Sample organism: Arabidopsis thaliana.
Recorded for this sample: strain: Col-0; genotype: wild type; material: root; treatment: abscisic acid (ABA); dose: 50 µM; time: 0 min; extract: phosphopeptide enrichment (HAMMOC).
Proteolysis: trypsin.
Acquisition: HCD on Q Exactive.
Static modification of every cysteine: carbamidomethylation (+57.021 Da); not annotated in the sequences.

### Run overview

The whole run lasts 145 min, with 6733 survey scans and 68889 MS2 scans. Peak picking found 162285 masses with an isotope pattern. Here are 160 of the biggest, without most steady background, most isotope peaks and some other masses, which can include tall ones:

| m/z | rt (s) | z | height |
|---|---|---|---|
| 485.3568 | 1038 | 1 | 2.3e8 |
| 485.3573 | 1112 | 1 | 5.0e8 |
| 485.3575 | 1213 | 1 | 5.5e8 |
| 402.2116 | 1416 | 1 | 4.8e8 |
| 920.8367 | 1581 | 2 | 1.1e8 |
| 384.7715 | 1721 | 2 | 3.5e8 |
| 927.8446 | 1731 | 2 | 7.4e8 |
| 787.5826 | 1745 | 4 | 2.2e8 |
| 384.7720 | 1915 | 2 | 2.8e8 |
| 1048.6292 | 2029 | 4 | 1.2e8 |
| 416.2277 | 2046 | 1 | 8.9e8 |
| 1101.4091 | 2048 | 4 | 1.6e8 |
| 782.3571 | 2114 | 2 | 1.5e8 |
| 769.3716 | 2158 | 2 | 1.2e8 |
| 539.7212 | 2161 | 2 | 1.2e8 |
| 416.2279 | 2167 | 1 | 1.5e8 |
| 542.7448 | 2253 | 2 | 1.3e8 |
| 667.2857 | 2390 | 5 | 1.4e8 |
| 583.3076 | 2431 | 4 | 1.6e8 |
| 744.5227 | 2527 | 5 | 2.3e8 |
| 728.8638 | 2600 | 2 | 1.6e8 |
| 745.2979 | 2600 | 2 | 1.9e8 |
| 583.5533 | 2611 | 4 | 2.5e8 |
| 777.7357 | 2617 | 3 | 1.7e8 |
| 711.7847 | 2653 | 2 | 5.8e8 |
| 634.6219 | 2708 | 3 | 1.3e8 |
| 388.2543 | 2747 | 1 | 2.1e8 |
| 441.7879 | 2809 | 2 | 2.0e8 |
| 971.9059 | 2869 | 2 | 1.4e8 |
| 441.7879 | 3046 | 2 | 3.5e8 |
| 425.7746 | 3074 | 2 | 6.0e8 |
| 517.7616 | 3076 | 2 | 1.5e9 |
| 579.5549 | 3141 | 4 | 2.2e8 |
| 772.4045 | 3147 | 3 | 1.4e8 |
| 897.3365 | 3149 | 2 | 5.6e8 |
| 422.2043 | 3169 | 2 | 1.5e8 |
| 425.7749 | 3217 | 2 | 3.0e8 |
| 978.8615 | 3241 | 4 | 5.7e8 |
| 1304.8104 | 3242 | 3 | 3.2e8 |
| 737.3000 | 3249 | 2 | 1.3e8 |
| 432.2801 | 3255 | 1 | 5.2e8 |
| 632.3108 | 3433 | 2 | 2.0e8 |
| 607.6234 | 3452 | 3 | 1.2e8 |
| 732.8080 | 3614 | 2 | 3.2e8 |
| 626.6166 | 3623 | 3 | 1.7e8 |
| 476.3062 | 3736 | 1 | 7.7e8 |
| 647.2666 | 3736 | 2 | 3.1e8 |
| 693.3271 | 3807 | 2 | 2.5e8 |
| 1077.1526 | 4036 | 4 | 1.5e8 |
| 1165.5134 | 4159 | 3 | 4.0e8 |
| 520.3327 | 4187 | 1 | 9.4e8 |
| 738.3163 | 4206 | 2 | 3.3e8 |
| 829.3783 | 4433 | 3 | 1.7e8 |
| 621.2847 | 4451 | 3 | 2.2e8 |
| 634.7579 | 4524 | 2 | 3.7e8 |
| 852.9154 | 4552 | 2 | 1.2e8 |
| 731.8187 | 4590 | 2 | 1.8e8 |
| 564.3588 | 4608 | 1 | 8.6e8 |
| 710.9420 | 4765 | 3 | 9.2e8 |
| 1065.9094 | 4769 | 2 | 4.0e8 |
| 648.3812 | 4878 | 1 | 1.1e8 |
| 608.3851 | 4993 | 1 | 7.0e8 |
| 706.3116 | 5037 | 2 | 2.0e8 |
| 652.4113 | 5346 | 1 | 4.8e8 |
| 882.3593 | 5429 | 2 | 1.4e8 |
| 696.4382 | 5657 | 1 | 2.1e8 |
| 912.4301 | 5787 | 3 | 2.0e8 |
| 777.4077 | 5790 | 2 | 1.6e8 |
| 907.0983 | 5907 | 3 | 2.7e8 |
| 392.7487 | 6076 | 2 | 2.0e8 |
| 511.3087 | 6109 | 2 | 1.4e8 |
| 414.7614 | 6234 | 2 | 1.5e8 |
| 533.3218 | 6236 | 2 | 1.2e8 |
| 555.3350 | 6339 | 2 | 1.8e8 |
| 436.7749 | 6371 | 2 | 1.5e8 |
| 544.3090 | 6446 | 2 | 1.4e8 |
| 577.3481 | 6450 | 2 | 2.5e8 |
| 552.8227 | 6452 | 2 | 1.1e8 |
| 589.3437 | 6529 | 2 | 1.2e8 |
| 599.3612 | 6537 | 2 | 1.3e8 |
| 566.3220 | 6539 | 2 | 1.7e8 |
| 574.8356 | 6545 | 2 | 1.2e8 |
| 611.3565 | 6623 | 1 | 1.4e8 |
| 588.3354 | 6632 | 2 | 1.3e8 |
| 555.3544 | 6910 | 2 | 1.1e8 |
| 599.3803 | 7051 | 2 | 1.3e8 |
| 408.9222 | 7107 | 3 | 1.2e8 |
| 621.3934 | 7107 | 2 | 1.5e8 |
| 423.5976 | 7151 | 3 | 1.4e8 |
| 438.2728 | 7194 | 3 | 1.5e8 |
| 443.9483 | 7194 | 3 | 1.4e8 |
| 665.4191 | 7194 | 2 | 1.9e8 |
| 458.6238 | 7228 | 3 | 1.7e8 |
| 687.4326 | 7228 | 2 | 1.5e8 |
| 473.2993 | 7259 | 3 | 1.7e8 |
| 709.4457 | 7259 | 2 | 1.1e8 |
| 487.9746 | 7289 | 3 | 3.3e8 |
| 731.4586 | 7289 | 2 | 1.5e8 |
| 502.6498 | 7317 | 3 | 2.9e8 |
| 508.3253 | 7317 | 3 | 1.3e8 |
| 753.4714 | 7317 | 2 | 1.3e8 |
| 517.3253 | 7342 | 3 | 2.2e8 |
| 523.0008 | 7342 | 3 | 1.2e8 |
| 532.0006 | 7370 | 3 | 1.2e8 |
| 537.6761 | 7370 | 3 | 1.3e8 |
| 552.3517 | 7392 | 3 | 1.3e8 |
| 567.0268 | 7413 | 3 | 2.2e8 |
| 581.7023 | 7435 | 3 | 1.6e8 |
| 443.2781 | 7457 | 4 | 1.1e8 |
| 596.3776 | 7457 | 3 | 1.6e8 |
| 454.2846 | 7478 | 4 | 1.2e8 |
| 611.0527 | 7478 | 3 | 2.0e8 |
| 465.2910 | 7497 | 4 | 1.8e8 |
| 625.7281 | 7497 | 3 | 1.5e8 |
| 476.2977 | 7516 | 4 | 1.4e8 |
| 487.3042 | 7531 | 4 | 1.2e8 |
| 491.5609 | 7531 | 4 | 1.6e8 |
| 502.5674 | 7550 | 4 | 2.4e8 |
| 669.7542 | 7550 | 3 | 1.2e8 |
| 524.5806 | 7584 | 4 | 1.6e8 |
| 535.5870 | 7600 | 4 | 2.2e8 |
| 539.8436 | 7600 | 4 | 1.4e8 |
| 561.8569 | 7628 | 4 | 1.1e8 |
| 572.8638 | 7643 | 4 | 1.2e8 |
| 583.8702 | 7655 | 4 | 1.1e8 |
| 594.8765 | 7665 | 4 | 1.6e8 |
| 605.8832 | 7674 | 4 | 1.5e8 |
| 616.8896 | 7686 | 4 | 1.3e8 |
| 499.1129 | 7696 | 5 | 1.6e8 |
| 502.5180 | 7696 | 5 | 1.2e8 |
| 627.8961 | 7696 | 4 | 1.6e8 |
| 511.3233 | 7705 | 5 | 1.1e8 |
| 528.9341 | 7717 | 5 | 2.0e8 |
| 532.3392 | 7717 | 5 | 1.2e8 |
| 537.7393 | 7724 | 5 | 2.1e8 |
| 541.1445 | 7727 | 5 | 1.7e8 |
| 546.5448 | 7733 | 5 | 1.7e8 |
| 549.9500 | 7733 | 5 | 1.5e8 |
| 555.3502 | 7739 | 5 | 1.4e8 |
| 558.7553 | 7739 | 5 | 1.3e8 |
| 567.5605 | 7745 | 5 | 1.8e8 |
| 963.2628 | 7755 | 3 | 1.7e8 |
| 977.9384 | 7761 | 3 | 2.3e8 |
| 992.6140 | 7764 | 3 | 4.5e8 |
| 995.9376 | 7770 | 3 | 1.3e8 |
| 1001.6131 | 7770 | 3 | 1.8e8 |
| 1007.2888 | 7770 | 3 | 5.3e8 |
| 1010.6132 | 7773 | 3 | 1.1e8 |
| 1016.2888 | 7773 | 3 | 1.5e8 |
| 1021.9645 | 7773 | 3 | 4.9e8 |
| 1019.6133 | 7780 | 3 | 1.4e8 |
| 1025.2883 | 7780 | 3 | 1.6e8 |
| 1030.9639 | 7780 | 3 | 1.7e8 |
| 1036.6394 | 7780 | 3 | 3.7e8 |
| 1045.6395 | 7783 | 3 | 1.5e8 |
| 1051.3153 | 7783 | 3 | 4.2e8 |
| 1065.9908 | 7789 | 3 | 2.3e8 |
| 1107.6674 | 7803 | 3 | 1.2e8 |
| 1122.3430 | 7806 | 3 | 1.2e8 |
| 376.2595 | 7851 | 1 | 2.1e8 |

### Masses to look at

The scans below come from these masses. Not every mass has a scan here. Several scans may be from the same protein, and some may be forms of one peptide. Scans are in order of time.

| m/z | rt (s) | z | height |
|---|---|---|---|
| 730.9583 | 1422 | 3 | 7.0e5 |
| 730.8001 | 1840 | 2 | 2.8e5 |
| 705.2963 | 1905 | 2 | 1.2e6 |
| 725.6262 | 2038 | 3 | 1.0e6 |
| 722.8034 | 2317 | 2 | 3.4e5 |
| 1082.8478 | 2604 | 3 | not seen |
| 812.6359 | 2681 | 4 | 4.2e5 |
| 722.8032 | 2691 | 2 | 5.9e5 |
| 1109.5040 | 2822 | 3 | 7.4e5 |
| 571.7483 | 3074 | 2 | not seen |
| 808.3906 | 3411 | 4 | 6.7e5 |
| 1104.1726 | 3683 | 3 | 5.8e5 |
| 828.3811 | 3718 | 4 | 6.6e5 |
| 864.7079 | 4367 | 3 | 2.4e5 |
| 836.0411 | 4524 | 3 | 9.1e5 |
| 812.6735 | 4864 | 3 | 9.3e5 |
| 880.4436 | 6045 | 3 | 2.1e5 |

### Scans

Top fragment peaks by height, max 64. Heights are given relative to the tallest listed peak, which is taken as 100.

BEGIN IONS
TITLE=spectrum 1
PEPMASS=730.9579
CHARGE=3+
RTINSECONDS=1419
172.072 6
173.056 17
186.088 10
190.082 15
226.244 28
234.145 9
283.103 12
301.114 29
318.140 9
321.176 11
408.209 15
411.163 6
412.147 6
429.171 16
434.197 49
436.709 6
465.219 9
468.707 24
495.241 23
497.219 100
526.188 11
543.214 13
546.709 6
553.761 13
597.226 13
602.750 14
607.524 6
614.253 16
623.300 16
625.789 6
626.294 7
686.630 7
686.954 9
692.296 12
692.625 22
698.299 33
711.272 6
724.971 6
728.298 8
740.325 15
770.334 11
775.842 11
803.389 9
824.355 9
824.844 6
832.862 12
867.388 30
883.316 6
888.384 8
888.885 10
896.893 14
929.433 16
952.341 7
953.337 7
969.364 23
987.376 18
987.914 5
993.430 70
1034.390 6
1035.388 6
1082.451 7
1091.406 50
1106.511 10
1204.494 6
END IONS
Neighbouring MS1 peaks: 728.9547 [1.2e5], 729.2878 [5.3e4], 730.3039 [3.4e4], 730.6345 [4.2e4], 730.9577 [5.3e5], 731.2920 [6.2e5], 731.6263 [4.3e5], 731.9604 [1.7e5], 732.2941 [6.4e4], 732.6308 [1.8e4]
Likeliest peptide: DGQQNANDGSIGS(ph)PM(ox)QSSSSK
How sure: 99%
Protein: hypothetical protein (AT9943_LOCUS8307, A0A7G2ECV1)
Identified fragments: 173.056 = b2 | 186.088 = internal-GQ | 234.145 = y2 | 283.103 = b3-H2O | 301.114 = b3 | 321.176 = y3 | 408.209 = y4 | 411.163 = b4-H2O | 412.147 = b4-NH3 | 429.171 = b4 | 434.197 = y8++ | 468.707 = y9-H3PO4++ | 495.241 = y5 | 497.219 = y10-H3PO4++ | 526.188 = b5-NH3 | 543.214 = b5 | 553.761 = y11-H3PO4++ | 597.226 = b6-NH3 | 602.750 = y11++ | 614.253 = b6 | 623.300 = y6 | 625.789 = y13-H3PO4++ | 626.294 = y13-H3PO4++ iso1 | 698.299 = precursor-H3PO4+++ | 711.272 = b7-NH3 | 728.298 = b7 | 740.325 = y15-H3PO4++ | 770.334 = y7 | 775.842 = y16-H3PO4++ | 803.389 = y8-CH4SO | 832.862 = y17-H3PO4++ | 867.388 = y8 | 883.316 = b9-NH3 | 896.893 = y18-H3PO4++ | 969.364 = b10-H2O | 987.376 = b10 | 993.430 = y10-H3PO4 | 1034.390 = y9 | 1035.388 = y9 iso1 | 1082.451 = b11-H2O | 1091.406 = y10 | 1106.511 = y11-H3PO4 | 1204.494 = y11

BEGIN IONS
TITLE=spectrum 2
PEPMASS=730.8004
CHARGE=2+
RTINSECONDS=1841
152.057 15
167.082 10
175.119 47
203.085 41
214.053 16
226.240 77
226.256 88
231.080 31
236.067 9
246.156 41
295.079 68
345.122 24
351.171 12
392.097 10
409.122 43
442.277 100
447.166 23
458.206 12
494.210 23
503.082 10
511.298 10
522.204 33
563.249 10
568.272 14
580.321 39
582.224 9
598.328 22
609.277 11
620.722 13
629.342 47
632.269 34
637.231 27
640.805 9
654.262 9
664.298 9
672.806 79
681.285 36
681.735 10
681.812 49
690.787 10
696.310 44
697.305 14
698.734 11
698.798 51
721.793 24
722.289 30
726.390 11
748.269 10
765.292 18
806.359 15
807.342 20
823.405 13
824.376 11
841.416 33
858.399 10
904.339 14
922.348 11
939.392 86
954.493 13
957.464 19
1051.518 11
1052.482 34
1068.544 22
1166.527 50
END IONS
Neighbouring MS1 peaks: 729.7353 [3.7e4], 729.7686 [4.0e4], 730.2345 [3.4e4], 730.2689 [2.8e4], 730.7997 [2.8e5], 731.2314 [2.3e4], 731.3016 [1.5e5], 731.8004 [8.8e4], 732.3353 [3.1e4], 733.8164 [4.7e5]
Likeliest peptide: M(ox)M(ox)NLDQSS(ph)PVAR
How sure: 99%
Protein: Protein DEFECTIVE IN MERISTEM SILENCING 3 (DMS3, Q94A79)
Identified fragments: 175.119 = y1 | 231.080 = b2-CH4SO | 246.156 = y2 | 295.079 = b2 | 345.122 = b3-CH4SO | 392.097 = b3-NH3 | 409.122 = b3 | 442.277 = y4 | 458.206 = b4-CH4SO | 494.210 = a4 | 511.298 = y5-H3PO4 | 522.204 = b4 | 598.328 = y6-H3PO4 | 609.277 = y5 | 637.231 = b5 | 681.812 = precursor-H3PO4++ | 696.310 = y6 | 698.798 = precursor-CH4SO++ | 721.793 = precursor-H2O++ | 722.289 = precursor-NH3++ | 726.390 = y7-H3PO4 | 748.269 = b6-NH3 | 765.292 = b6 | 806.359 = y7-H2O | 807.342 = y7-NH3 | 824.376 = y7 | 841.416 = y8-H3PO4 | 939.392 = y8 | 954.493 = y9-H3PO4 | 1052.482 = y9 | 1068.544 = y10-H3PO4 | 1166.527 = y10

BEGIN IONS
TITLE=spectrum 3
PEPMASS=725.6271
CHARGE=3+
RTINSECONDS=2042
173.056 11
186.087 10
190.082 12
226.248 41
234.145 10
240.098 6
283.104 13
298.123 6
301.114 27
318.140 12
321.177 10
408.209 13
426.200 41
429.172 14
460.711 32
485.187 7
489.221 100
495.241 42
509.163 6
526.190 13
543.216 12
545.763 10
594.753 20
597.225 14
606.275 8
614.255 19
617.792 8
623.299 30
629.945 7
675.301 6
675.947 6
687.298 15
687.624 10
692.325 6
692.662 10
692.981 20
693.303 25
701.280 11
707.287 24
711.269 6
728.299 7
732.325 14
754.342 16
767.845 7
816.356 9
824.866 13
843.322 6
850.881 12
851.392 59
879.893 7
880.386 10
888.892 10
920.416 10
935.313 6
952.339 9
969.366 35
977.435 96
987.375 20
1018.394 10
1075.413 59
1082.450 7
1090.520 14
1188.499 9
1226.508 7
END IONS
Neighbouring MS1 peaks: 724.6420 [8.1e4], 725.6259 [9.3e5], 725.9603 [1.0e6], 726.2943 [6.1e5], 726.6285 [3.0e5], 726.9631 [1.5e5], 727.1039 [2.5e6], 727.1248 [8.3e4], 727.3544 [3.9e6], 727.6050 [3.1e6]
Against scan 1, this peptide measures about 15.99 Da lighter. The peaks in common include that scan's b6, b7, b10, y2, y3, y4, y5 and y6. Shifted by that mass, divided by the ion's charge: scan 1's y7 to 754.342, y8 to 851.392, y8++ to 426.200, y9 to 1018.394, y10 to 1075.413.
Likeliest peptide: DGQQNANDGSIGS(ph)PMQSSSSK
How sure: 99%
Protein: hypothetical protein (AT9943_LOCUS8307, A0A7G2ECV1)
Identified fragments: 173.056 = b2 | 186.087 = internal-GQ | 234.145 = y2 | 283.104 = b3-H2O | 301.114 = b3 | 321.177 = y3 | 408.209 = y4 | 426.200 = y8++ | 429.172 = b4 | 460.711 = y9-H3PO4++ | 489.221 = y10-H3PO4++ | 495.241 = y5 | 526.190 = b5-NH3 | 543.216 = b5 | 545.763 = y11-H3PO4++ | 594.753 = y11++ | 597.225 = b6-NH3 | 606.275 = y6-NH3 | 614.255 = b6 | 617.792 = y13-H3PO4++ | 623.299 = y6 | 675.301 = y14-H3PO4++ | 711.269 = b7-NH3 | 728.299 = b7 | 732.325 = y15-H3PO4++ | 754.342 = y7 | 767.845 = y16-H3PO4++ | 824.866 = y17-H3PO4++ | 843.322 = b8 | 851.392 = y8 | 888.892 = y18-H3PO4++ | 920.416 = y9-H3PO4 | 969.366 = b10-H2O | 977.435 = y10-H3PO4 | 987.375 = b10 | 1018.394 = y9 | 1075.413 = y10 | 1082.450 = b11-H2O | 1090.520 = y11-H3PO4 | 1188.499 = y11 | 1226.508 = b13-H3PO4

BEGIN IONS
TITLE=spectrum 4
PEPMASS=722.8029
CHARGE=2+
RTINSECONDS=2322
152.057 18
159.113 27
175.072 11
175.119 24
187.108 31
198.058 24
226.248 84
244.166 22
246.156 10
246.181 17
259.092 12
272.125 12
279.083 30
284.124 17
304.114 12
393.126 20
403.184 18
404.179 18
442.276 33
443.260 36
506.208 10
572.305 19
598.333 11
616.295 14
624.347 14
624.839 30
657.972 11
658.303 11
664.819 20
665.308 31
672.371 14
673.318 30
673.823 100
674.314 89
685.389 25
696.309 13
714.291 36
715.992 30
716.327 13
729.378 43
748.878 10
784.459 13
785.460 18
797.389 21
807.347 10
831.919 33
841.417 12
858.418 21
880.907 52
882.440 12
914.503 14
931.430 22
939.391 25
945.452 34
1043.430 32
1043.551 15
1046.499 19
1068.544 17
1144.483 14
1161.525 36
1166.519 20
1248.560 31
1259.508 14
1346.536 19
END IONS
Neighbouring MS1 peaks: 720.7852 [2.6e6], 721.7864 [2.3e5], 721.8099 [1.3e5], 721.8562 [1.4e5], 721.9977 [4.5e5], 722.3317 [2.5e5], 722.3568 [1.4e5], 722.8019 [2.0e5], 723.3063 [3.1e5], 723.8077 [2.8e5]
Compared with scan 2, the neutral mass is about 15.99 Da lighter. The peaks in common include scan 2's y1, y2, y4, y6, y8 and y10. Shifted by that mass: that scan's b2 to 279.083, b3 to 393.126, b4 to 506.208.
Likeliest peptide: M(ox)MNLDQSS(ph)PVAR
How sure: 60%
Close rivals: MM(ox)NLDQS(ph)SPVAR 20%; M(ox)MNLDQS(ph)SPVAR 15%
The fragments leave the site open.
Protein: Protein DEFECTIVE IN MERISTEM SILENCING 3 (DMS3, Q94A79)
Identified fragments under the best match: 175.119 = y1 | 246.156 = y2 | 279.083 = b2 | 393.126 = b3 | 442.276 = y4 | 506.208 = b4 | 598.333 = y6-H3PO4 | 696.309 = y6 | 714.291 = precursor-NH3++ | 807.347 = y7-NH3 | 841.417 = y8-H3PO4 | 939.391 = y8 | 1068.544 = y10-H3PO4 | 1166.519 = y10

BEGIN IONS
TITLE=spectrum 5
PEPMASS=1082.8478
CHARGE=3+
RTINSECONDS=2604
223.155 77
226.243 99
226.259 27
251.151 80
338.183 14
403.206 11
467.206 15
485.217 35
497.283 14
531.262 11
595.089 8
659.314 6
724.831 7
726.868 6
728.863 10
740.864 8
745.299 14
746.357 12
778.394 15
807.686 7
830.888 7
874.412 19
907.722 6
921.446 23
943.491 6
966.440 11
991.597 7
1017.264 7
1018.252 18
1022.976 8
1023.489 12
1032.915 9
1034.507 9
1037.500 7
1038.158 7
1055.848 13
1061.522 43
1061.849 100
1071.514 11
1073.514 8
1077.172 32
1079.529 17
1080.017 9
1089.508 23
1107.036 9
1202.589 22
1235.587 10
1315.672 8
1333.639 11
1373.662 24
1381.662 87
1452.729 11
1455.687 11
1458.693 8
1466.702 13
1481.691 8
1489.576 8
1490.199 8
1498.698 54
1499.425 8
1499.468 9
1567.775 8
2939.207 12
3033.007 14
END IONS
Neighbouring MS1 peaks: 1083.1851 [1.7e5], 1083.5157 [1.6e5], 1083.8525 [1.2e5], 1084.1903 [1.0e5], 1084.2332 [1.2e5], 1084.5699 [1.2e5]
Likeliest peptide: HISM(ox)PPVQQSSSQQQDHLLSQQSQQNNR
How sure: 99%
Protein: hypothetical protein (AT9943_LOCUS8307, A0A7G2ECV1)
Identified fragments: 223.155 = a2 | 251.151 = b2 | 338.183 = b3 | 403.206 = y3 | 467.206 = b4-H2O | 485.217 = b4 | 531.262 = y4 | 659.314 = y5 | 726.868 = y12++ | 746.357 = y6 | 778.394 = b7 | 874.412 = y7 | 966.440 = b17++ | 1022.976 = b18++ | 1034.507 = b9 | 1061.522 = precursor-CH4SO+++ | 1061.849 = precursor-CH4SO+++ iso1 | 1077.172 = precursor-NH3+++ | 1079.529 = b19++ | 1089.508 = y9 | 1202.589 = y10 | 1315.672 = y11 | 1381.662 = y24++ | 1452.729 = y12 | 1466.702 = y26-CH4SO++ | 1490.199 = y26-NH3++ | 1498.698 = y26++ | 1567.775 = y13

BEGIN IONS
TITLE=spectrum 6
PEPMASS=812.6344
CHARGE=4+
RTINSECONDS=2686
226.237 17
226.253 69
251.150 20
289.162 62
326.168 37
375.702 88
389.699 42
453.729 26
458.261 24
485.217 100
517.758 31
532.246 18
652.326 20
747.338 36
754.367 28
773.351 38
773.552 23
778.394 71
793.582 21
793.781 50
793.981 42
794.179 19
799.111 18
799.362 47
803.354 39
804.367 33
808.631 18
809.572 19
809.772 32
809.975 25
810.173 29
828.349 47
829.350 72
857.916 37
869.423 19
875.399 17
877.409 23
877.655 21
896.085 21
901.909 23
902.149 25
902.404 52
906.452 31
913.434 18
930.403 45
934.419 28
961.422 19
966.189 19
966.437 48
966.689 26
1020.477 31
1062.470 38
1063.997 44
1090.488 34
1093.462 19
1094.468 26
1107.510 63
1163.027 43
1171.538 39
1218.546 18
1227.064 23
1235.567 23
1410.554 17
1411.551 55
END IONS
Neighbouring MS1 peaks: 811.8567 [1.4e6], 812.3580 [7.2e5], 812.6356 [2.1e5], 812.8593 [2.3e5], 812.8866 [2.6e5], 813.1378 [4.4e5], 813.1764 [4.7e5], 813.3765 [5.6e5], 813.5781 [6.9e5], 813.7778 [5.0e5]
Relative to scan 5, this peptide measures about 0.99 Da heavier. Recurring here: scan 5's b2, b4, b7 and b17++. Shifted by that mass: that scan's y4 to 532.246, y6 to 747.338, y7 to 875.399, y9 to 1090.488.
Likeliest peptide: HISM(ox)PPVQQSSSQQQDHLLSQQSQQN(deam)NR
How sure: 85%
Protein: hypothetical protein (AT9943_LOCUS8307, A0A7G2ECV1)
Identified fragments: 251.150 = b2 | 289.162 = y2 | 389.699 = b7++ | 453.729 = b8++ | 485.217 = b4 | 517.758 = b9++ | 532.246 = y4 | 747.338 = y6 | 778.394 = b7 | 875.399 = y7 | 906.452 = b8 | 966.437 = b17++ | 1020.477 = y17++ | 1063.997 = y18++ | 1090.488 = y9 | 1107.510 = y19++ | 1163.027 = y20-NH3++ | 1171.538 = y20++ | 1227.064 = y21-NH3++ | 1235.567 = y21++

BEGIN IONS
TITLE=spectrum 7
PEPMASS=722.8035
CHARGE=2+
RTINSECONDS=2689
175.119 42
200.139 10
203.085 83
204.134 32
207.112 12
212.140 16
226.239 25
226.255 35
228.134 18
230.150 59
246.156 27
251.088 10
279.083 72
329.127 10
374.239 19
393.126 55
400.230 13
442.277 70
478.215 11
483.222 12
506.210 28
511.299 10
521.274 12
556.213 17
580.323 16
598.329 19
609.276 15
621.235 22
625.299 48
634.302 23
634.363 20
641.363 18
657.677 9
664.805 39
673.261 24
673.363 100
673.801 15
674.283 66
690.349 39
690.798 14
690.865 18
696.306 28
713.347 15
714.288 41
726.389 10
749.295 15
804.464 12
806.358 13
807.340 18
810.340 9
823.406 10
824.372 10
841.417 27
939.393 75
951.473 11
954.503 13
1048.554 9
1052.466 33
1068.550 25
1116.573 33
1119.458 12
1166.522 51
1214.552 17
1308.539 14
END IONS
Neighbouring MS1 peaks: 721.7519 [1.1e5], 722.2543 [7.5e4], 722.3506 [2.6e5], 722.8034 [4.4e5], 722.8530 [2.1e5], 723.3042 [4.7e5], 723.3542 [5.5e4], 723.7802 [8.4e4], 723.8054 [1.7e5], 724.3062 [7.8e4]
Compared with scan 2, the neutral mass is about 15.99 Da lighter. Shared peaks include that scan's y1, y2, y4, y5, y6, y7, y8 and y10. Shifted by that mass: scan 2's b2 to 279.083, b3 to 393.126, b4 to 506.210, b5 to 621.235, b6 to 749.295.
Likeliest peptide: M(ox)MNLDQSS(ph)PVAR
How sure: 50%
Close rivals: MM(ox)NLDQSS(ph)PVAR 45%
The fragments leave the site open.
Protein: Protein DEFECTIVE IN MERISTEM SILENCING 3 (DMS3, Q94A79)
Identified fragments under the best match: 175.119 = y1 | 200.139 = internal-NL-CO | 228.134 = internal-NL | 246.156 = y2 | 251.088 = a2 | 279.083 = b2 | 329.127 = b3-CH4SO | 393.126 = b3 | 442.277 = y4 | 478.215 = a4 | 506.210 = b4 | 511.299 = y5-H3PO4 | 598.329 = y6-H3PO4 | 609.276 = y5 | 621.235 = b5 | 690.798 = precursor-CH4SO++ | 696.306 = y6 | 714.288 = precursor-NH3++ | 726.389 = y7-H3PO4 | 749.295 = b6 | 806.358 = y7-H2O | 807.340 = y7-NH3 | 824.372 = y7 | 841.417 = y8-H3PO4 | 939.393 = y8 | 954.503 = y9-H3PO4 | 1068.550 = y10-H3PO4 | 1166.522 = y10

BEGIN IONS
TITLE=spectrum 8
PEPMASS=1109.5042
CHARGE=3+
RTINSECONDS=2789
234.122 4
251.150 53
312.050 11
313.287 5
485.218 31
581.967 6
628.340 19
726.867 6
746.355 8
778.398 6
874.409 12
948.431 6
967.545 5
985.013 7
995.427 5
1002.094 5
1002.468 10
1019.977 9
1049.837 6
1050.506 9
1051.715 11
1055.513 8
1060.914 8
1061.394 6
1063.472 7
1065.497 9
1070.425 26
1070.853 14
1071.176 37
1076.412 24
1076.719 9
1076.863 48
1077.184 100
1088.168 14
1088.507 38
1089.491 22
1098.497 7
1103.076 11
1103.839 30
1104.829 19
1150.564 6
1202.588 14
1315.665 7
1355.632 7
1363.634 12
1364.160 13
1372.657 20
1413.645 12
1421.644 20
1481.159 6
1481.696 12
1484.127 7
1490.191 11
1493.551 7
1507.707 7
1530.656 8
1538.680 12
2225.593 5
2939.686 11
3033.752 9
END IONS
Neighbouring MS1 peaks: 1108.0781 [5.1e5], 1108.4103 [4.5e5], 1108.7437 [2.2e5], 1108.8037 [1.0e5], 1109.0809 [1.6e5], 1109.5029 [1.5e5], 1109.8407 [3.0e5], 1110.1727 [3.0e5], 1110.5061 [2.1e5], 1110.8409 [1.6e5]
Likeliest peptide: HISM(ox)PPVQQSS(ph)SQQQDHLLSQQSQQNNR
How sure: 40%
Close rivals: HISM(ox)PPVQQS(ph)SSQQQDHLLSQQSQQNNR 40%; HISM(ox)PPVQQSSS(ph)QQQDHLLSQQSQQNNR 10%
The fragments leave the site open.
Protein: hypothetical protein (AT9943_LOCUS8307, A0A7G2ECV1)
Identified fragments under the best match: 251.150 = b2 | 485.218 = b4 | 726.867 = y12++ | 746.355 = y6 | 778.398 = b7 | 874.409 = y7 | 1002.468 = y8 | 1019.977 = y17++ | 1088.168 = precursor-CH4SO+++ | 1088.507 = precursor-CH4SO+++ iso1 | 1089.491 = y9 | 1103.839 = precursor-NH3+++ | 1202.588 = y10 | 1315.665 = y11 | 1372.657 = y24-H3PO4++ | 1413.645 = b25-H3PO4++ | 1421.644 = y24++ | 1538.680 = y26++

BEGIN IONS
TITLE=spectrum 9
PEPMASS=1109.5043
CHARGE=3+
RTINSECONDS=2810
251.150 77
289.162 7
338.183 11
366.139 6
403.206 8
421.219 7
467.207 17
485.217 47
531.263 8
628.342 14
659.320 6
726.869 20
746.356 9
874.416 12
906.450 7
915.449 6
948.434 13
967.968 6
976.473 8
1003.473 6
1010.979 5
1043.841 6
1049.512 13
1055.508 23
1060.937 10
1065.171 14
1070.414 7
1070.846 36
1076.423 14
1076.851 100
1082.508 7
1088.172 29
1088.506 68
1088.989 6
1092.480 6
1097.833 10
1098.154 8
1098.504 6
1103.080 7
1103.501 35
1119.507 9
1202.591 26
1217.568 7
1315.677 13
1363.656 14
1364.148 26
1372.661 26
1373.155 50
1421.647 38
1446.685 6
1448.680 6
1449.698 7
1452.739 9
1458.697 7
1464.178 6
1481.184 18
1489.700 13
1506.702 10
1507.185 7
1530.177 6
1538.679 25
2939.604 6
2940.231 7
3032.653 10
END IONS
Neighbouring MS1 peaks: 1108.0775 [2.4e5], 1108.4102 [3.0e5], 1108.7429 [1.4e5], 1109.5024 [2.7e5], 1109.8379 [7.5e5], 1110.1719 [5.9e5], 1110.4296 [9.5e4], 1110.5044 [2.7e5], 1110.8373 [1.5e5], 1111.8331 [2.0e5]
Against scan 5, the neutral mass is about 79.97 Da heavier. The peaks in common include scan 5's y4, y5, y6, y7, y10, y11, y12 and y12++. Moved by the same mass, divided by the ion's charge: scan 5's b19++ to 1119.507, y24++ to 1421.647, y26++ to 1538.679.
Likeliest peptide: HISM(ox)PPVQQSSS(ph)QQQDHLLSQQSQQNNR
How sure: 70%
Close rivals: HISM(ox)PPVQQS(ph)SSQQQDHLLSQQSQQNNR 15%; HISM(ox)PPVQQSS(ph)SQQQDHLLSQQSQQNNR 10%
The fragments leave the site open.
Protein: hypothetical protein (AT9943_LOCUS8307, A0A7G2ECV1)
Identified fragments under the best match: 251.150 = b2 | 289.162 = y2 | 338.183 = b3 | 403.206 = y3 | 421.219 = b4-CH4SO | 467.207 = b4-H2O | 485.217 = b4 | 531.263 = y4 | 659.320 = y5 | 726.869 = y12++ | 746.356 = y6 | 874.416 = y7 | 906.450 = b8 | 967.968 = y16-NH3++ | 976.473 = y16++ | 1010.979 = y17-H3PO4++ | 1076.851 = precursor-H3PO4+++ | 1088.172 = precursor-CH4SO+++ | 1088.506 = precursor-CH4SO+++ iso1 | 1119.507 = b19++ | 1202.591 = y10 | 1315.677 = y11 | 1372.661 = y24-H3PO4++ | 1373.155 = y24-H3PO4++ iso1 | 1421.647 = y24++ | 1452.739 = y12 | 1489.700 = y26-H3PO4++ | 1530.177 = y26-NH3++ | 1538.679 = y26++

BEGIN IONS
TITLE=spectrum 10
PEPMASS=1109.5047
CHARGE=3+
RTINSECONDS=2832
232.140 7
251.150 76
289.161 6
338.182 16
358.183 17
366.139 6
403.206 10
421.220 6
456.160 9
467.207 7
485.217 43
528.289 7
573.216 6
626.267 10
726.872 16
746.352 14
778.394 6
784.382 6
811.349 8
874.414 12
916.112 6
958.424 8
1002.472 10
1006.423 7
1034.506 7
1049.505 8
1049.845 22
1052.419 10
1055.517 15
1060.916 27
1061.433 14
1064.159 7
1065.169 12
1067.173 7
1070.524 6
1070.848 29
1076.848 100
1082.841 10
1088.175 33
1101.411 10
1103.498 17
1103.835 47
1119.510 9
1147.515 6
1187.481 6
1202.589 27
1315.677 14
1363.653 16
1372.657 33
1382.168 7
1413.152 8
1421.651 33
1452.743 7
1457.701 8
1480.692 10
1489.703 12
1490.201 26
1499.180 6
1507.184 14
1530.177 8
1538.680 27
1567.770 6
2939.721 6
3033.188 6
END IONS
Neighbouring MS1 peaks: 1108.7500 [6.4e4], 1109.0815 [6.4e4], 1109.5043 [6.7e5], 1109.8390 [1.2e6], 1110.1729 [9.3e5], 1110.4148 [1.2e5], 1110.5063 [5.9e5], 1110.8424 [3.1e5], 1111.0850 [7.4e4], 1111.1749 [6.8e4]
Likeliest peptide: HISM(ox)PPVQQSS(ph)SQQQDHLLSQQSQQNNR
How sure: 35%
Close rivals: HISM(ox)PPVQQSSS(ph)QQQDHLLSQQSQQNNR 35%; HISM(ox)PPVQQS(ph)SSQQQDHLLSQQSQQNNR 25%
The fragments leave the site open.
Protein: hypothetical protein (AT9943_LOCUS8307, A0A7G2ECV1)
Identified fragments under the best match: 251.150 = b2 | 289.161 = y2 | 338.182 = b3 | 403.206 = y3 | 421.220 = b4-CH4SO | 467.207 = b4-H2O | 485.217 = b4 | 726.872 = y12++ | 746.352 = y6 | 778.394 = b7 | 784.382 = y13++ | 874.414 = y7 | 1002.472 = y8 | 1006.423 = b17++ | 1034.506 = b9 | 1070.524 = b19-H3PO4++ | 1076.848 = precursor-H3PO4+++ | 1088.175 = precursor-CH4SO+++ | 1103.498 = y18++ | 1103.835 = precursor-NH3+++ | 1119.510 = b19++ | 1202.589 = y10 | 1315.677 = y11 | 1372.657 = y24-H3PO4++ | 1413.152 = y24-NH3++ | 1421.651 = y24++ | 1452.743 = y12 | 1489.703 = y26-H3PO4++ | 1490.201 = y26-H3PO4++ iso1 | 1530.177 = y26-NH3++ | 1538.680 = y26++ | 1567.770 = y13

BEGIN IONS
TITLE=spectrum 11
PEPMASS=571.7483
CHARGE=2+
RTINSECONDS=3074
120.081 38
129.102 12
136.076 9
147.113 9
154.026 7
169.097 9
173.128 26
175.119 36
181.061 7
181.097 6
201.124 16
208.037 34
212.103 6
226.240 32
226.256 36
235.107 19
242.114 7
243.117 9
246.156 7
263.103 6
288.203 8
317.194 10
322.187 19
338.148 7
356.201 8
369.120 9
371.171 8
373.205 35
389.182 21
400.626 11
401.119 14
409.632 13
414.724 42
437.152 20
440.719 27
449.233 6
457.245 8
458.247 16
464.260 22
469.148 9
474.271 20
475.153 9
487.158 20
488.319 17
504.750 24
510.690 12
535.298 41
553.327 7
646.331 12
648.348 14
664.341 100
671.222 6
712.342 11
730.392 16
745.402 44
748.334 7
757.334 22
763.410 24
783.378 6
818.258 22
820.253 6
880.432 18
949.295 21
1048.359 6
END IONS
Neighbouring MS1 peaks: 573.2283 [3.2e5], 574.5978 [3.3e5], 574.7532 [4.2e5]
Likeliest peptide: EST(ph)PCSLIR
How sure: 95%
Close rivals: ES(ph)TPCSLIR 5%
The fragments leave the site open.
Protein: hypothetical protein (AT9943_LOCUS8307, A0A7G2ECV1)
Identified fragments under the best match: 175.119 = y1 | 288.203 = y2 | 373.205 = y6++ | 414.724 = y7-H3PO4++ | 488.319 = y4 | 648.348 = y5 | 745.402 = y6

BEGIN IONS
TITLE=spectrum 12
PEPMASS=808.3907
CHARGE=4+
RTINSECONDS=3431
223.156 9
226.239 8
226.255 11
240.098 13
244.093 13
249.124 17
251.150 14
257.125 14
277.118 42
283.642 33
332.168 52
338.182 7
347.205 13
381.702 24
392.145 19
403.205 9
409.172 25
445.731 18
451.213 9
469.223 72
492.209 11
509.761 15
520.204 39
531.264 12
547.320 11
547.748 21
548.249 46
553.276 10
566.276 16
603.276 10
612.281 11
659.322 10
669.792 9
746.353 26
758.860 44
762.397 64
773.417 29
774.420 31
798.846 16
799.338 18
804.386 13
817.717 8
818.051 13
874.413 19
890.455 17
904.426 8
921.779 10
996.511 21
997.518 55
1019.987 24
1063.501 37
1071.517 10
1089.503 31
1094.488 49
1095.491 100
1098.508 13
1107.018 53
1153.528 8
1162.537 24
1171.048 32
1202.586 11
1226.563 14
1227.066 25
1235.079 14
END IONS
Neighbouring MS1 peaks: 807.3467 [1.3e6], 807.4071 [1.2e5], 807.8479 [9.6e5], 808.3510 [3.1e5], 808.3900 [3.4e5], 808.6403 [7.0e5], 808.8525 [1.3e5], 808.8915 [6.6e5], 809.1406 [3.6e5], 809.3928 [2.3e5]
Against scan 5, the neutral mass is about 15.99 Da lighter. The peaks in common include that scan's b3, y3, y4, y5, y6, y7, y9 and y10. Shifted by that mass, divided by the ion's charge: that scan's b4 to 469.223, b7 to 762.397, b19++ to 1071.517.
Likeliest peptide: HISMPPVQQSSSQQQDHLLSQQSQQNNR
How sure: 99%
Protein: hypothetical protein (AT9943_LOCUS8307, A0A7G2ECV1)
Identified fragments: 223.156 = a2 | 244.093 = internal-QD | 251.150 = b2 | 257.125 = internal-QQ | 283.642 = b5++ | 332.168 = b6++ | 338.182 = b3 | 381.702 = b7++ | 403.205 = y3 | 445.731 = b8++ | 451.213 = b4-H2O | 469.223 = b4 | 509.761 = b9++ | 531.264 = y4 | 553.276 = b10++ | 566.276 = b5 | 659.322 = y5 | 746.353 = y6 | 762.397 = b7 | 874.413 = y7 | 890.455 = b8 | 1019.987 = y17++ | 1063.501 = y18++ | 1071.517 = b19++ | 1089.503 = y9 | 1098.508 = y19-NH3++ | 1107.018 = y19++ | 1162.537 = y20-NH3++ | 1171.048 = y20++ | 1202.586 = y10 | 1226.563 = y21-NH3++ | 1227.066 = y21-NH3++ iso1 | 1235.079 = y21++

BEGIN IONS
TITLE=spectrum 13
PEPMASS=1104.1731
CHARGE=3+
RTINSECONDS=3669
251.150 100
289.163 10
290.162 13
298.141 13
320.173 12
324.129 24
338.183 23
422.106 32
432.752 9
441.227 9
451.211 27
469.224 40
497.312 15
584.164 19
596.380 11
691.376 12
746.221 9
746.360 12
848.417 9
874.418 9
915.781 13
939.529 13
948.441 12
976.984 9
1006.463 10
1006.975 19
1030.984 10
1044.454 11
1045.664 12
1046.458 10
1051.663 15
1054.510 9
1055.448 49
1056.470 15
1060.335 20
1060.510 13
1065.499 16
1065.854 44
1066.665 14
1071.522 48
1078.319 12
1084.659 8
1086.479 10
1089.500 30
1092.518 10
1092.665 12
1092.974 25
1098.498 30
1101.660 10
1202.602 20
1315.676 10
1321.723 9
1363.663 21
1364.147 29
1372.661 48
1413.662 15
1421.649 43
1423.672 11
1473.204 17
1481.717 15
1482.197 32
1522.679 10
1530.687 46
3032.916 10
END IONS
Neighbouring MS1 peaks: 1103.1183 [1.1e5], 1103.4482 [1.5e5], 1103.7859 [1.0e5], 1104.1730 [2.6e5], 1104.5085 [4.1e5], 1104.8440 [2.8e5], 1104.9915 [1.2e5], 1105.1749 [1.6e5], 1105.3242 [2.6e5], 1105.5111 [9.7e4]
Likeliest peptide: HISMPPVQQSS(ph)SQQQDHLLSQQSQQNNR
How sure: 40%
Close rivals: HISMPPVQQSSS(ph)QQQDHLLSQQSQQNNR 35%; HISMPPVQQS(ph)SSQQQDHLLSQQSQQNNR 15%
The fragments leave the site open.
Protein: hypothetical protein (AT9943_LOCUS8307, A0A7G2ECV1)
Identified fragments under the best match: 251.150 = b2 | 289.163 = y2 | 320.173 = b3-H2O | 338.183 = b3 | 441.227 = a4 | 451.211 = b4-H2O | 469.224 = b4 | 746.360 = y6 | 848.417 = y14++ | 874.418 = y7 | 1046.458 = b18-NH3++ | 1054.510 = y18-H3PO4++ | 1071.522 = precursor-H3PO4+++ | 1089.500 = y9 | 1098.498 = precursor-NH3+++ | 1202.602 = y10 | 1315.676 = y11 | 1372.661 = y24-H3PO4++ | 1421.649 = y24++ | 1530.687 = y26++

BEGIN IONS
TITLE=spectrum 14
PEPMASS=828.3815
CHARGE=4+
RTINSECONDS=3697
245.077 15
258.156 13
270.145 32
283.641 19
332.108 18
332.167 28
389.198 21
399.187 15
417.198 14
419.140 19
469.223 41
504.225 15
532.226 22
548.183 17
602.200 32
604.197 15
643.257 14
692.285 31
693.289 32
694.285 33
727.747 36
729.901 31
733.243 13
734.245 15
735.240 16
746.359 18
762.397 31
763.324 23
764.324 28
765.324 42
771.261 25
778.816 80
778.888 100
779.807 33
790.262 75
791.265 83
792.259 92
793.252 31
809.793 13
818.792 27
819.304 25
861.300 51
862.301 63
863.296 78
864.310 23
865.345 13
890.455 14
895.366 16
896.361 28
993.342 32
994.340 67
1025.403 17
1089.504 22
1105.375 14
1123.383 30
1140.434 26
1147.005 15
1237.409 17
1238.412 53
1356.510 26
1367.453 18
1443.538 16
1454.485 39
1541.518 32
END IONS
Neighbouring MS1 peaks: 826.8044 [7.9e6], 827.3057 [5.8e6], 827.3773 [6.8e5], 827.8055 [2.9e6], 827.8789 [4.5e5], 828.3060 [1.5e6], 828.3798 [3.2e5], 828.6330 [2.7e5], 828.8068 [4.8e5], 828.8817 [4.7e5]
Likeliest peptide: HISMPPVQQS(ph)SSQQQDHLLSQQSQQNNR
How sure: 35%
Close rivals: HISMPPVQQSSS(ph)QQQDHLLSQQSQQNNR 25%; HISMPPVQQSS(ph)SQQQDHLLSQQSQQNNR 25%
The fragments leave the site open.
Protein: hypothetical protein (AT9943_LOCUS8307, A0A7G2ECV1)
Identified fragments under the best match: 283.641 = b5++ | 332.167 = b6++ | 469.223 = b4 | 746.359 = y6 | 762.397 = b7 | 890.455 = b8 | 1089.504 = y9 | 1147.005 = y19++

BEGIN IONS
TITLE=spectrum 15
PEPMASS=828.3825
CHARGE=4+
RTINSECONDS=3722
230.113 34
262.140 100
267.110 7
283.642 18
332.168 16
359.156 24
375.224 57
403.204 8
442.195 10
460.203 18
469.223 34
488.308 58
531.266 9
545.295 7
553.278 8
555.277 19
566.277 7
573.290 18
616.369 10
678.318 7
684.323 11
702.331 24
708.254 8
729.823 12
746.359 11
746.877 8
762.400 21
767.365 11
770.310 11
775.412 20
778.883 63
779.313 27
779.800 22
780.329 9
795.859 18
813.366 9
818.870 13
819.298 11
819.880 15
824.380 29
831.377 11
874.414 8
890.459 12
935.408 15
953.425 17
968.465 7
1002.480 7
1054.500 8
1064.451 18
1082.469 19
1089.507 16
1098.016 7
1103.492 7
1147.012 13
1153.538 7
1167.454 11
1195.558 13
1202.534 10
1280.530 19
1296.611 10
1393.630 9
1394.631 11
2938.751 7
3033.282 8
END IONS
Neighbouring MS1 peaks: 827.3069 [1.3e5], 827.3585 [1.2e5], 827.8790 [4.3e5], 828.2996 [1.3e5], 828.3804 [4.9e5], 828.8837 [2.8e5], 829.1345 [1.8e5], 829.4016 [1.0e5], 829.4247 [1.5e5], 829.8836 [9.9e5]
Compared with scan 12, this peptide measures about 79.97 Da heavier. Shared peaks include scan 12's b7, b8, b10++, y3, y4, y6, y7 and y9. Moved by the same mass, divided by the ion's charge: that scan's y18++ to 1103.492, y19++ to 1147.012.
Likeliest peptide: HISMPPVQQSSS(ph)QQQDHLLSQQSQQNNR
How sure: 50%
Close rivals: HISMPPVQQSS(ph)SQQQDHLLSQQSQQNNR 35%; HISMPPVQQSSSQQQDHLLS(ph)QQSQQNNR 5%
The fragments leave the site open.
Protein: hypothetical protein (AT9943_LOCUS8307, A0A7G2ECV1)
Identified fragments under the best match: 283.642 = b5++ | 332.168 = b6++ | 403.204 = y3 | 469.223 = b4 | 531.266 = y4 | 553.278 = b10++ | 566.277 = b5 | 746.359 = y6 | 762.400 = b7 | 874.414 = y7 | 890.459 = b8 | 1002.480 = y8 | 1054.500 = y18-H3PO4++ | 1089.507 = y9 | 1098.016 = y19-H3PO4++ | 1103.492 = y18++ | 1147.012 = y19++ | 1202.534 = y20-NH3++

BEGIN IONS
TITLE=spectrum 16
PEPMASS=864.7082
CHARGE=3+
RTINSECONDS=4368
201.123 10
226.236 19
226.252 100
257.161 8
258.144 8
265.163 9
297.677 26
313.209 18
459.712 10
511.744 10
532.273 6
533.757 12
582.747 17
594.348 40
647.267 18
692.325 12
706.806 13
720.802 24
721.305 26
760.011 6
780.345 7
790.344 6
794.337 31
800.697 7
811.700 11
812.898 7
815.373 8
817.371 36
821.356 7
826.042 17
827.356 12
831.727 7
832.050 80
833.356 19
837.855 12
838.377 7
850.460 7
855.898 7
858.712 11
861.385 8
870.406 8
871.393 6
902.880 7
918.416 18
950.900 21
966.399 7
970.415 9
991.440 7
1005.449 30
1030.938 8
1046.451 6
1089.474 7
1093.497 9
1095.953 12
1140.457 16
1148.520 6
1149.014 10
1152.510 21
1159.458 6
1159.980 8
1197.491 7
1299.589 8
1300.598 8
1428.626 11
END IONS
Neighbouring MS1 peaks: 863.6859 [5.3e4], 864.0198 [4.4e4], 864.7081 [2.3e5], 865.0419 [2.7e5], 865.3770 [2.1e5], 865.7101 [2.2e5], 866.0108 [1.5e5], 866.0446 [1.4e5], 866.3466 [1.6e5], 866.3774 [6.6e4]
Likeliest peptide: RRPTT(ph)PEMDEFFSGAEEEQQK
How sure: 70%
Close rivals: RRPT(ph)TPEMDEFFSGAEEEQQK 30%
The fragments leave the site open.
Protein: hypothetical protein (AT9943_LOCUS8307, A0A7G2ECV1)
Identified fragments under the best match: 257.161 = y2-H2O | 258.144 = y2-NH3 | 297.677 = b5-H3PO4++ | 313.209 = b2 | 459.712 = b7++ | 532.273 = y4 | 533.757 = b9-H3PO4++ | 582.747 = b9++ | 594.348 = b5-H3PO4 | 647.267 = b10++ | 692.325 = b5 | 720.802 = b11++ | 721.305 = b11++ iso1 | 794.337 = b12++ | 817.371 = b14-H3PO4++ | 832.050 = precursor-H3PO4+++ | 837.855 = b13++ | 858.712 = precursor-H2O+++ | 861.385 = y7 | 918.416 = b7 | 950.900 = y16++ | 966.399 = b16++ | 1005.449 = y9 | 1030.938 = b17++ | 1046.451 = b18-H3PO4++ | 1140.457 = y19++ | 1152.510 = y10 | 1299.589 = y11 | 1300.598 = y11 iso1 | 1428.626 = y12

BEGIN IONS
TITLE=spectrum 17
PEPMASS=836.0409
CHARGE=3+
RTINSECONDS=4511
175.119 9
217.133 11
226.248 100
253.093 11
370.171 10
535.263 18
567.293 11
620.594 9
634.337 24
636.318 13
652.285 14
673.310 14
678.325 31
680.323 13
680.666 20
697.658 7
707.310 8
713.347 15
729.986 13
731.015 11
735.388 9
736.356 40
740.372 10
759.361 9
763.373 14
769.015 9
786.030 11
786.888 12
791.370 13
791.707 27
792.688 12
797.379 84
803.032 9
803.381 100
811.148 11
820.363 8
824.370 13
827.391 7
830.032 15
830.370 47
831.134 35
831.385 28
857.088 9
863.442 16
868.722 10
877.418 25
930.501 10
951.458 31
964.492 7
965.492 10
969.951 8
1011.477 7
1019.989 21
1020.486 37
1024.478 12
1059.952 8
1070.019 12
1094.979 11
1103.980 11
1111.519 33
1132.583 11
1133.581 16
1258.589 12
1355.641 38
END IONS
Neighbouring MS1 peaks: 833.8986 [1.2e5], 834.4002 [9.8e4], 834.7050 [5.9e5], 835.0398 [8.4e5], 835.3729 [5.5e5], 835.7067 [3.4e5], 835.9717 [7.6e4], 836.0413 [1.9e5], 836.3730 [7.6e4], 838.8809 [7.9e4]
Likeliest peptide: NS(ph)SVHTETSKPFSFNEVSCIR
How sure: 70%
Close rivals: NSS(ph)VHTETSKPFSFNEVSCIR 30%
The fragments leave the site open.
Protein: hypothetical protein (AT9943_LOCUS8307, A0A7G2ECV1)
Identified fragments under the best match: 175.119 = y1 | 370.171 = b4-H3PO4 | 535.263 = y4 | 634.337 = y5 | 678.325 = y11++ | 713.347 = y18+++ | 763.373 = y6 | 803.381 = precursor-H3PO4+++ | 830.032 = precursor-H2O+++ | 830.370 = precursor-NH3+++ | 877.418 = y7 | 951.458 = y16++ | 1011.477 = y17-NH3++ | 1019.989 = y17++ | 1020.486 = y17++ iso1 | 1024.478 = y8 | 1111.519 = y9 | 1258.589 = y10 | 1355.641 = y11

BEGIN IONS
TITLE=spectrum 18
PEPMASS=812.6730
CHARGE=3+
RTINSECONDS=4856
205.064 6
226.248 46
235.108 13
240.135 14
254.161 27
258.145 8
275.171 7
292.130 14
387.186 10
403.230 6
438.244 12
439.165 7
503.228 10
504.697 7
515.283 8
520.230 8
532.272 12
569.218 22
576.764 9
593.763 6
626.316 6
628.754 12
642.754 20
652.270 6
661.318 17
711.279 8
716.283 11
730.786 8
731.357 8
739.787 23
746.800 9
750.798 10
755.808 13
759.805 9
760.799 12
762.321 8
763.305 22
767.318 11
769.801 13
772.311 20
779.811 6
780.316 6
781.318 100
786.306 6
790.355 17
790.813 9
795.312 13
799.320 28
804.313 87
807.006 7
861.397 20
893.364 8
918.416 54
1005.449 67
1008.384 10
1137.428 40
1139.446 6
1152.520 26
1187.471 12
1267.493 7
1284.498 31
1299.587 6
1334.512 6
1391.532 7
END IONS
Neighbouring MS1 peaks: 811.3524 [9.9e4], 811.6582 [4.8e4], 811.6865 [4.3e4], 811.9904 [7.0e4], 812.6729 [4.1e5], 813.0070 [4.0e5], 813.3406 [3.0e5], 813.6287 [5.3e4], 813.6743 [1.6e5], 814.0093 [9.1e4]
Likeliest peptide: RPTT(ph)PEMDEFFSGAEEEQQK
How sure: 70%
Close rivals: RPT(ph)TPEMDEFFSGAEEEQQK 25%
The fragments leave the site open.
Protein: hypothetical protein (AT9943_LOCUS8307, A0A7G2ECV1)
Identified fragments under the best match: 235.108 = internal-FS | 254.161 = b2 | 258.145 = y2-NH3 | 275.171 = y2 | 292.130 = internal-FSG | 403.230 = y3 | 438.244 = b4-H3PO4 | 503.228 = y9++ | 504.697 = b8++ | 520.230 = b9-H3PO4++ | 532.272 = y4 | 569.218 = b9++ | 576.764 = y10++ | 593.763 = b10-H3PO4++ | 642.754 = b10++ | 661.318 = y5 | 716.283 = b11++ | 750.798 = b12-H2O++ | 759.805 = b12++ | 762.321 = b6 | 790.355 = y6 | 807.006 = precursor-NH3+++ | 861.397 = y7 | 893.364 = b7 | 918.416 = y8 | 1005.449 = y9 | 1008.384 = b8 | 1137.428 = b9 | 1152.520 = y10 | 1284.498 = b10 | 1299.587 = y11

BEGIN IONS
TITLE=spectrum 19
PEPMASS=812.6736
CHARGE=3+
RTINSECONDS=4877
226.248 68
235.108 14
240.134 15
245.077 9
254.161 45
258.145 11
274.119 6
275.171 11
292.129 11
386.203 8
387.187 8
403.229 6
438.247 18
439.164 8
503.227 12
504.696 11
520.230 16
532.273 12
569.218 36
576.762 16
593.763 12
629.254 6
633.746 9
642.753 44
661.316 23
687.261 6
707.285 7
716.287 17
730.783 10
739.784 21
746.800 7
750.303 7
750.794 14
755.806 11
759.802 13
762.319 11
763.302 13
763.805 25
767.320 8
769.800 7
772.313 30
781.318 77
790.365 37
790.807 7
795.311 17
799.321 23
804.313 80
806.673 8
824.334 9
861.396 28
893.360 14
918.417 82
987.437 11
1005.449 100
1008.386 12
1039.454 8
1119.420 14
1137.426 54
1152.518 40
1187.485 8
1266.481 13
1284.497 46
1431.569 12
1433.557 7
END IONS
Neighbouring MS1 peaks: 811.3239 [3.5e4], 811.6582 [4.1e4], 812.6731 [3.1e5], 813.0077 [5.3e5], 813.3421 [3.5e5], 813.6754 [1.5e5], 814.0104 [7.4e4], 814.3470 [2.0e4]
Likeliest peptide: RPTT(ph)PEMDEFFSGAEEEQQK
How sure: 75%
Close rivals: RPT(ph)TPEMDEFFSGAEEEQQK 25%
The fragments leave the site open.
Protein: hypothetical protein (AT9943_LOCUS8307, A0A7G2ECV1)
Identified fragments under the best match: 235.108 = internal-FS | 245.077 = internal-DE | 254.161 = b2 | 258.145 = y2-NH3 | 274.119 = internal-FSG-H2O | 275.171 = y2 | 292.129 = internal-FSG | 386.203 = y3-NH3 | 403.229 = y3 | 438.247 = b4-H3PO4 | 503.227 = y9++ | 504.696 = b8++ | 520.230 = b9-H3PO4++ | 532.273 = y4 | 569.218 = b9++ | 576.762 = y10++ | 593.763 = b10-H3PO4++ | 633.746 = b10-H2O++ | 642.753 = b10++ | 661.316 = y5 | 707.285 = b11-H2O++ | 716.287 = b11++ | 750.794 = b12-H2O++ | 759.802 = b12++ | 762.319 = b6 | 790.365 = y6 | 806.673 = precursor-H2O+++ | 861.396 = y7 | 893.360 = b7 | 918.417 = y8 | 987.437 = y9-H2O | 1005.449 = y9 | 1008.386 = b8 | 1039.454 = b9-H3PO4 | 1119.420 = b9-H2O | 1137.426 = b9 | 1152.518 = y10 | 1266.481 = b10-H2O | 1284.497 = b10 | 1431.569 = b11

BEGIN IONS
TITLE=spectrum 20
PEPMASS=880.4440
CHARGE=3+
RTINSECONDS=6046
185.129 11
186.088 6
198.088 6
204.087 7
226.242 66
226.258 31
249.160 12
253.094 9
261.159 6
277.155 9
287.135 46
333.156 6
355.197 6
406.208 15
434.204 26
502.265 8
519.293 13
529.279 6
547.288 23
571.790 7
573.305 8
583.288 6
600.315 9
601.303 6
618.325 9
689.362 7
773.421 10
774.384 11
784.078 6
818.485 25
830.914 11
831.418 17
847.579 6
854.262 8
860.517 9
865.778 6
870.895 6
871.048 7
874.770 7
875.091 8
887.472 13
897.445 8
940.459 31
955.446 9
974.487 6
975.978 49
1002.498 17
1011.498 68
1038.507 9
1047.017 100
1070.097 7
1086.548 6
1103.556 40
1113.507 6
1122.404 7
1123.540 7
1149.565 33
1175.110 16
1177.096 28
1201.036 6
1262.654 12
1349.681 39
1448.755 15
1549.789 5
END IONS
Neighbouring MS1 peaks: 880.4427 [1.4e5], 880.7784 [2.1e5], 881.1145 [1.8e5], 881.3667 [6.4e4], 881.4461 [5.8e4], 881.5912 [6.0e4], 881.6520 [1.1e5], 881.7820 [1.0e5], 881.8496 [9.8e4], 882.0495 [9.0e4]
Likeliest peptide: TGQFLAAASENTVSIFDIENNNKR
How sure: 99%
Protein: hypothetical protein (AT9943_LOCUS8307, A0A7G2ECV1)
Identified fragments: 185.129 = internal-LA | 186.088 = internal-GQ | 261.159 = internal-FL | 287.135 = b3 | 333.156 = internal-GQF | 406.208 = a4 | 434.204 = b4 | 519.293 = a5 | 529.279 = b5-H2O | 547.288 = b5 | 600.315 = b6-H2O | 601.303 = b6-NH3 | 618.325 = b6 | 689.362 = b7 | 774.384 = y6 | 874.770 = precursor-NH3+++ | 887.472 = y7 | 940.459 = y16++ | 975.978 = y17++ | 1002.498 = y8 | 1011.498 = y18++ | 1038.507 = y19-NH3++ | 1047.017 = y19++ | 1103.556 = y20++ | 1149.565 = y9 | 1177.096 = y21++ | 1262.654 = y10 | 1349.681 = y11 | 1448.755 = y12 | 1549.789 = y13

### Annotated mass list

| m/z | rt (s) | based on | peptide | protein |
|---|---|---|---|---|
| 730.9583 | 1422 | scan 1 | DGQQNANDGSIGS(ph)PM(ox)QSSSSK | hypothetical protein (A0A7G2ECV1) |
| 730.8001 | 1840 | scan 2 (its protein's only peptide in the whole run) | M(ox)M(ox)NLDQSS(ph)PVAR | DMS3 (rests on one peptide) |
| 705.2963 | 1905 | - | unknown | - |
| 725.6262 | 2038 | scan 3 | DGQQNANDGSIGS(ph)PMQSSSSK | hypothetical protein (A0A7G2ECV1) |
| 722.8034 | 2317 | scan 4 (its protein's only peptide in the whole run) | M(ox)MNLDQSS(ph)PVAR (site uncertain) | DMS3 (rests on one peptide) |
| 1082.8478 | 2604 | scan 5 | HISM(ox)PPVQQSSSQQQDHLLSQQSQQNNR | hypothetical protein (A0A7G2ECV1) |
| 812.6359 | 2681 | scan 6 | HISM(ox)PPVQQSSSQQQDHLLSQQSQQN(deam)NR | hypothetical protein (A0A7G2ECV1) |
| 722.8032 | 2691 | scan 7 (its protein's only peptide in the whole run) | M(ox)MNLDQSS(ph)PVAR (site uncertain) | DMS3 (rests on one peptide) |
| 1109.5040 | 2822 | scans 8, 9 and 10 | HISM(ox)PPVQQSSS(ph)QQQDHLLSQQSQQNNR (site uncertain) | hypothetical protein (A0A7G2ECV1) |
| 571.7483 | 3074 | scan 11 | EST(ph)PCSLIR (site uncertain) | hypothetical protein (A0A7G2ECV1) |
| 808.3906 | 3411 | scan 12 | HISMPPVQQSSSQQQDHLLSQQSQQNNR | hypothetical protein (A0A7G2ECV1) |
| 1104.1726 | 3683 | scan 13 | HISMPPVQQSS(ph)SQQQDHLLSQQSQQNNR (site uncertain) | hypothetical protein (A0A7G2ECV1) |
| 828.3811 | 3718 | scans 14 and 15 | HISMPPVQQSSS(ph)QQQDHLLSQQSQQNNR (site uncertain) | hypothetical protein (A0A7G2ECV1) |
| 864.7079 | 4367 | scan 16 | RRPTT(ph)PEMDEFFSGAEEEQQK (site uncertain) | hypothetical protein (A0A7G2ECV1) |
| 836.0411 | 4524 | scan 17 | NS(ph)SVHTETSKPFSFNEVSCIR (site uncertain) | hypothetical protein (A0A7G2ECV1) |
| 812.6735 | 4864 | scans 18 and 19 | RPTT(ph)PEMDEFFSGAEEEQQK (site uncertain) | hypothetical protein (A0A7G2ECV1) |
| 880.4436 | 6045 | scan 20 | TGQFLAAASENTVSIFDIENNNKR | hypothetical protein (A0A7G2ECV1) |

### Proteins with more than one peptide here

- Scans 1, 3, 5, 6, 8, 9, 10, 11, 12, 13, 14, 15, 16, 17, 18, 19 and 20: 7 peptides of hypothetical protein (AT9943_LOCUS8307, A0A7G2ECV1). These scans cover residues 301-349, 459-479, 618-641, 850-858 and 892-912 of its 939 residues.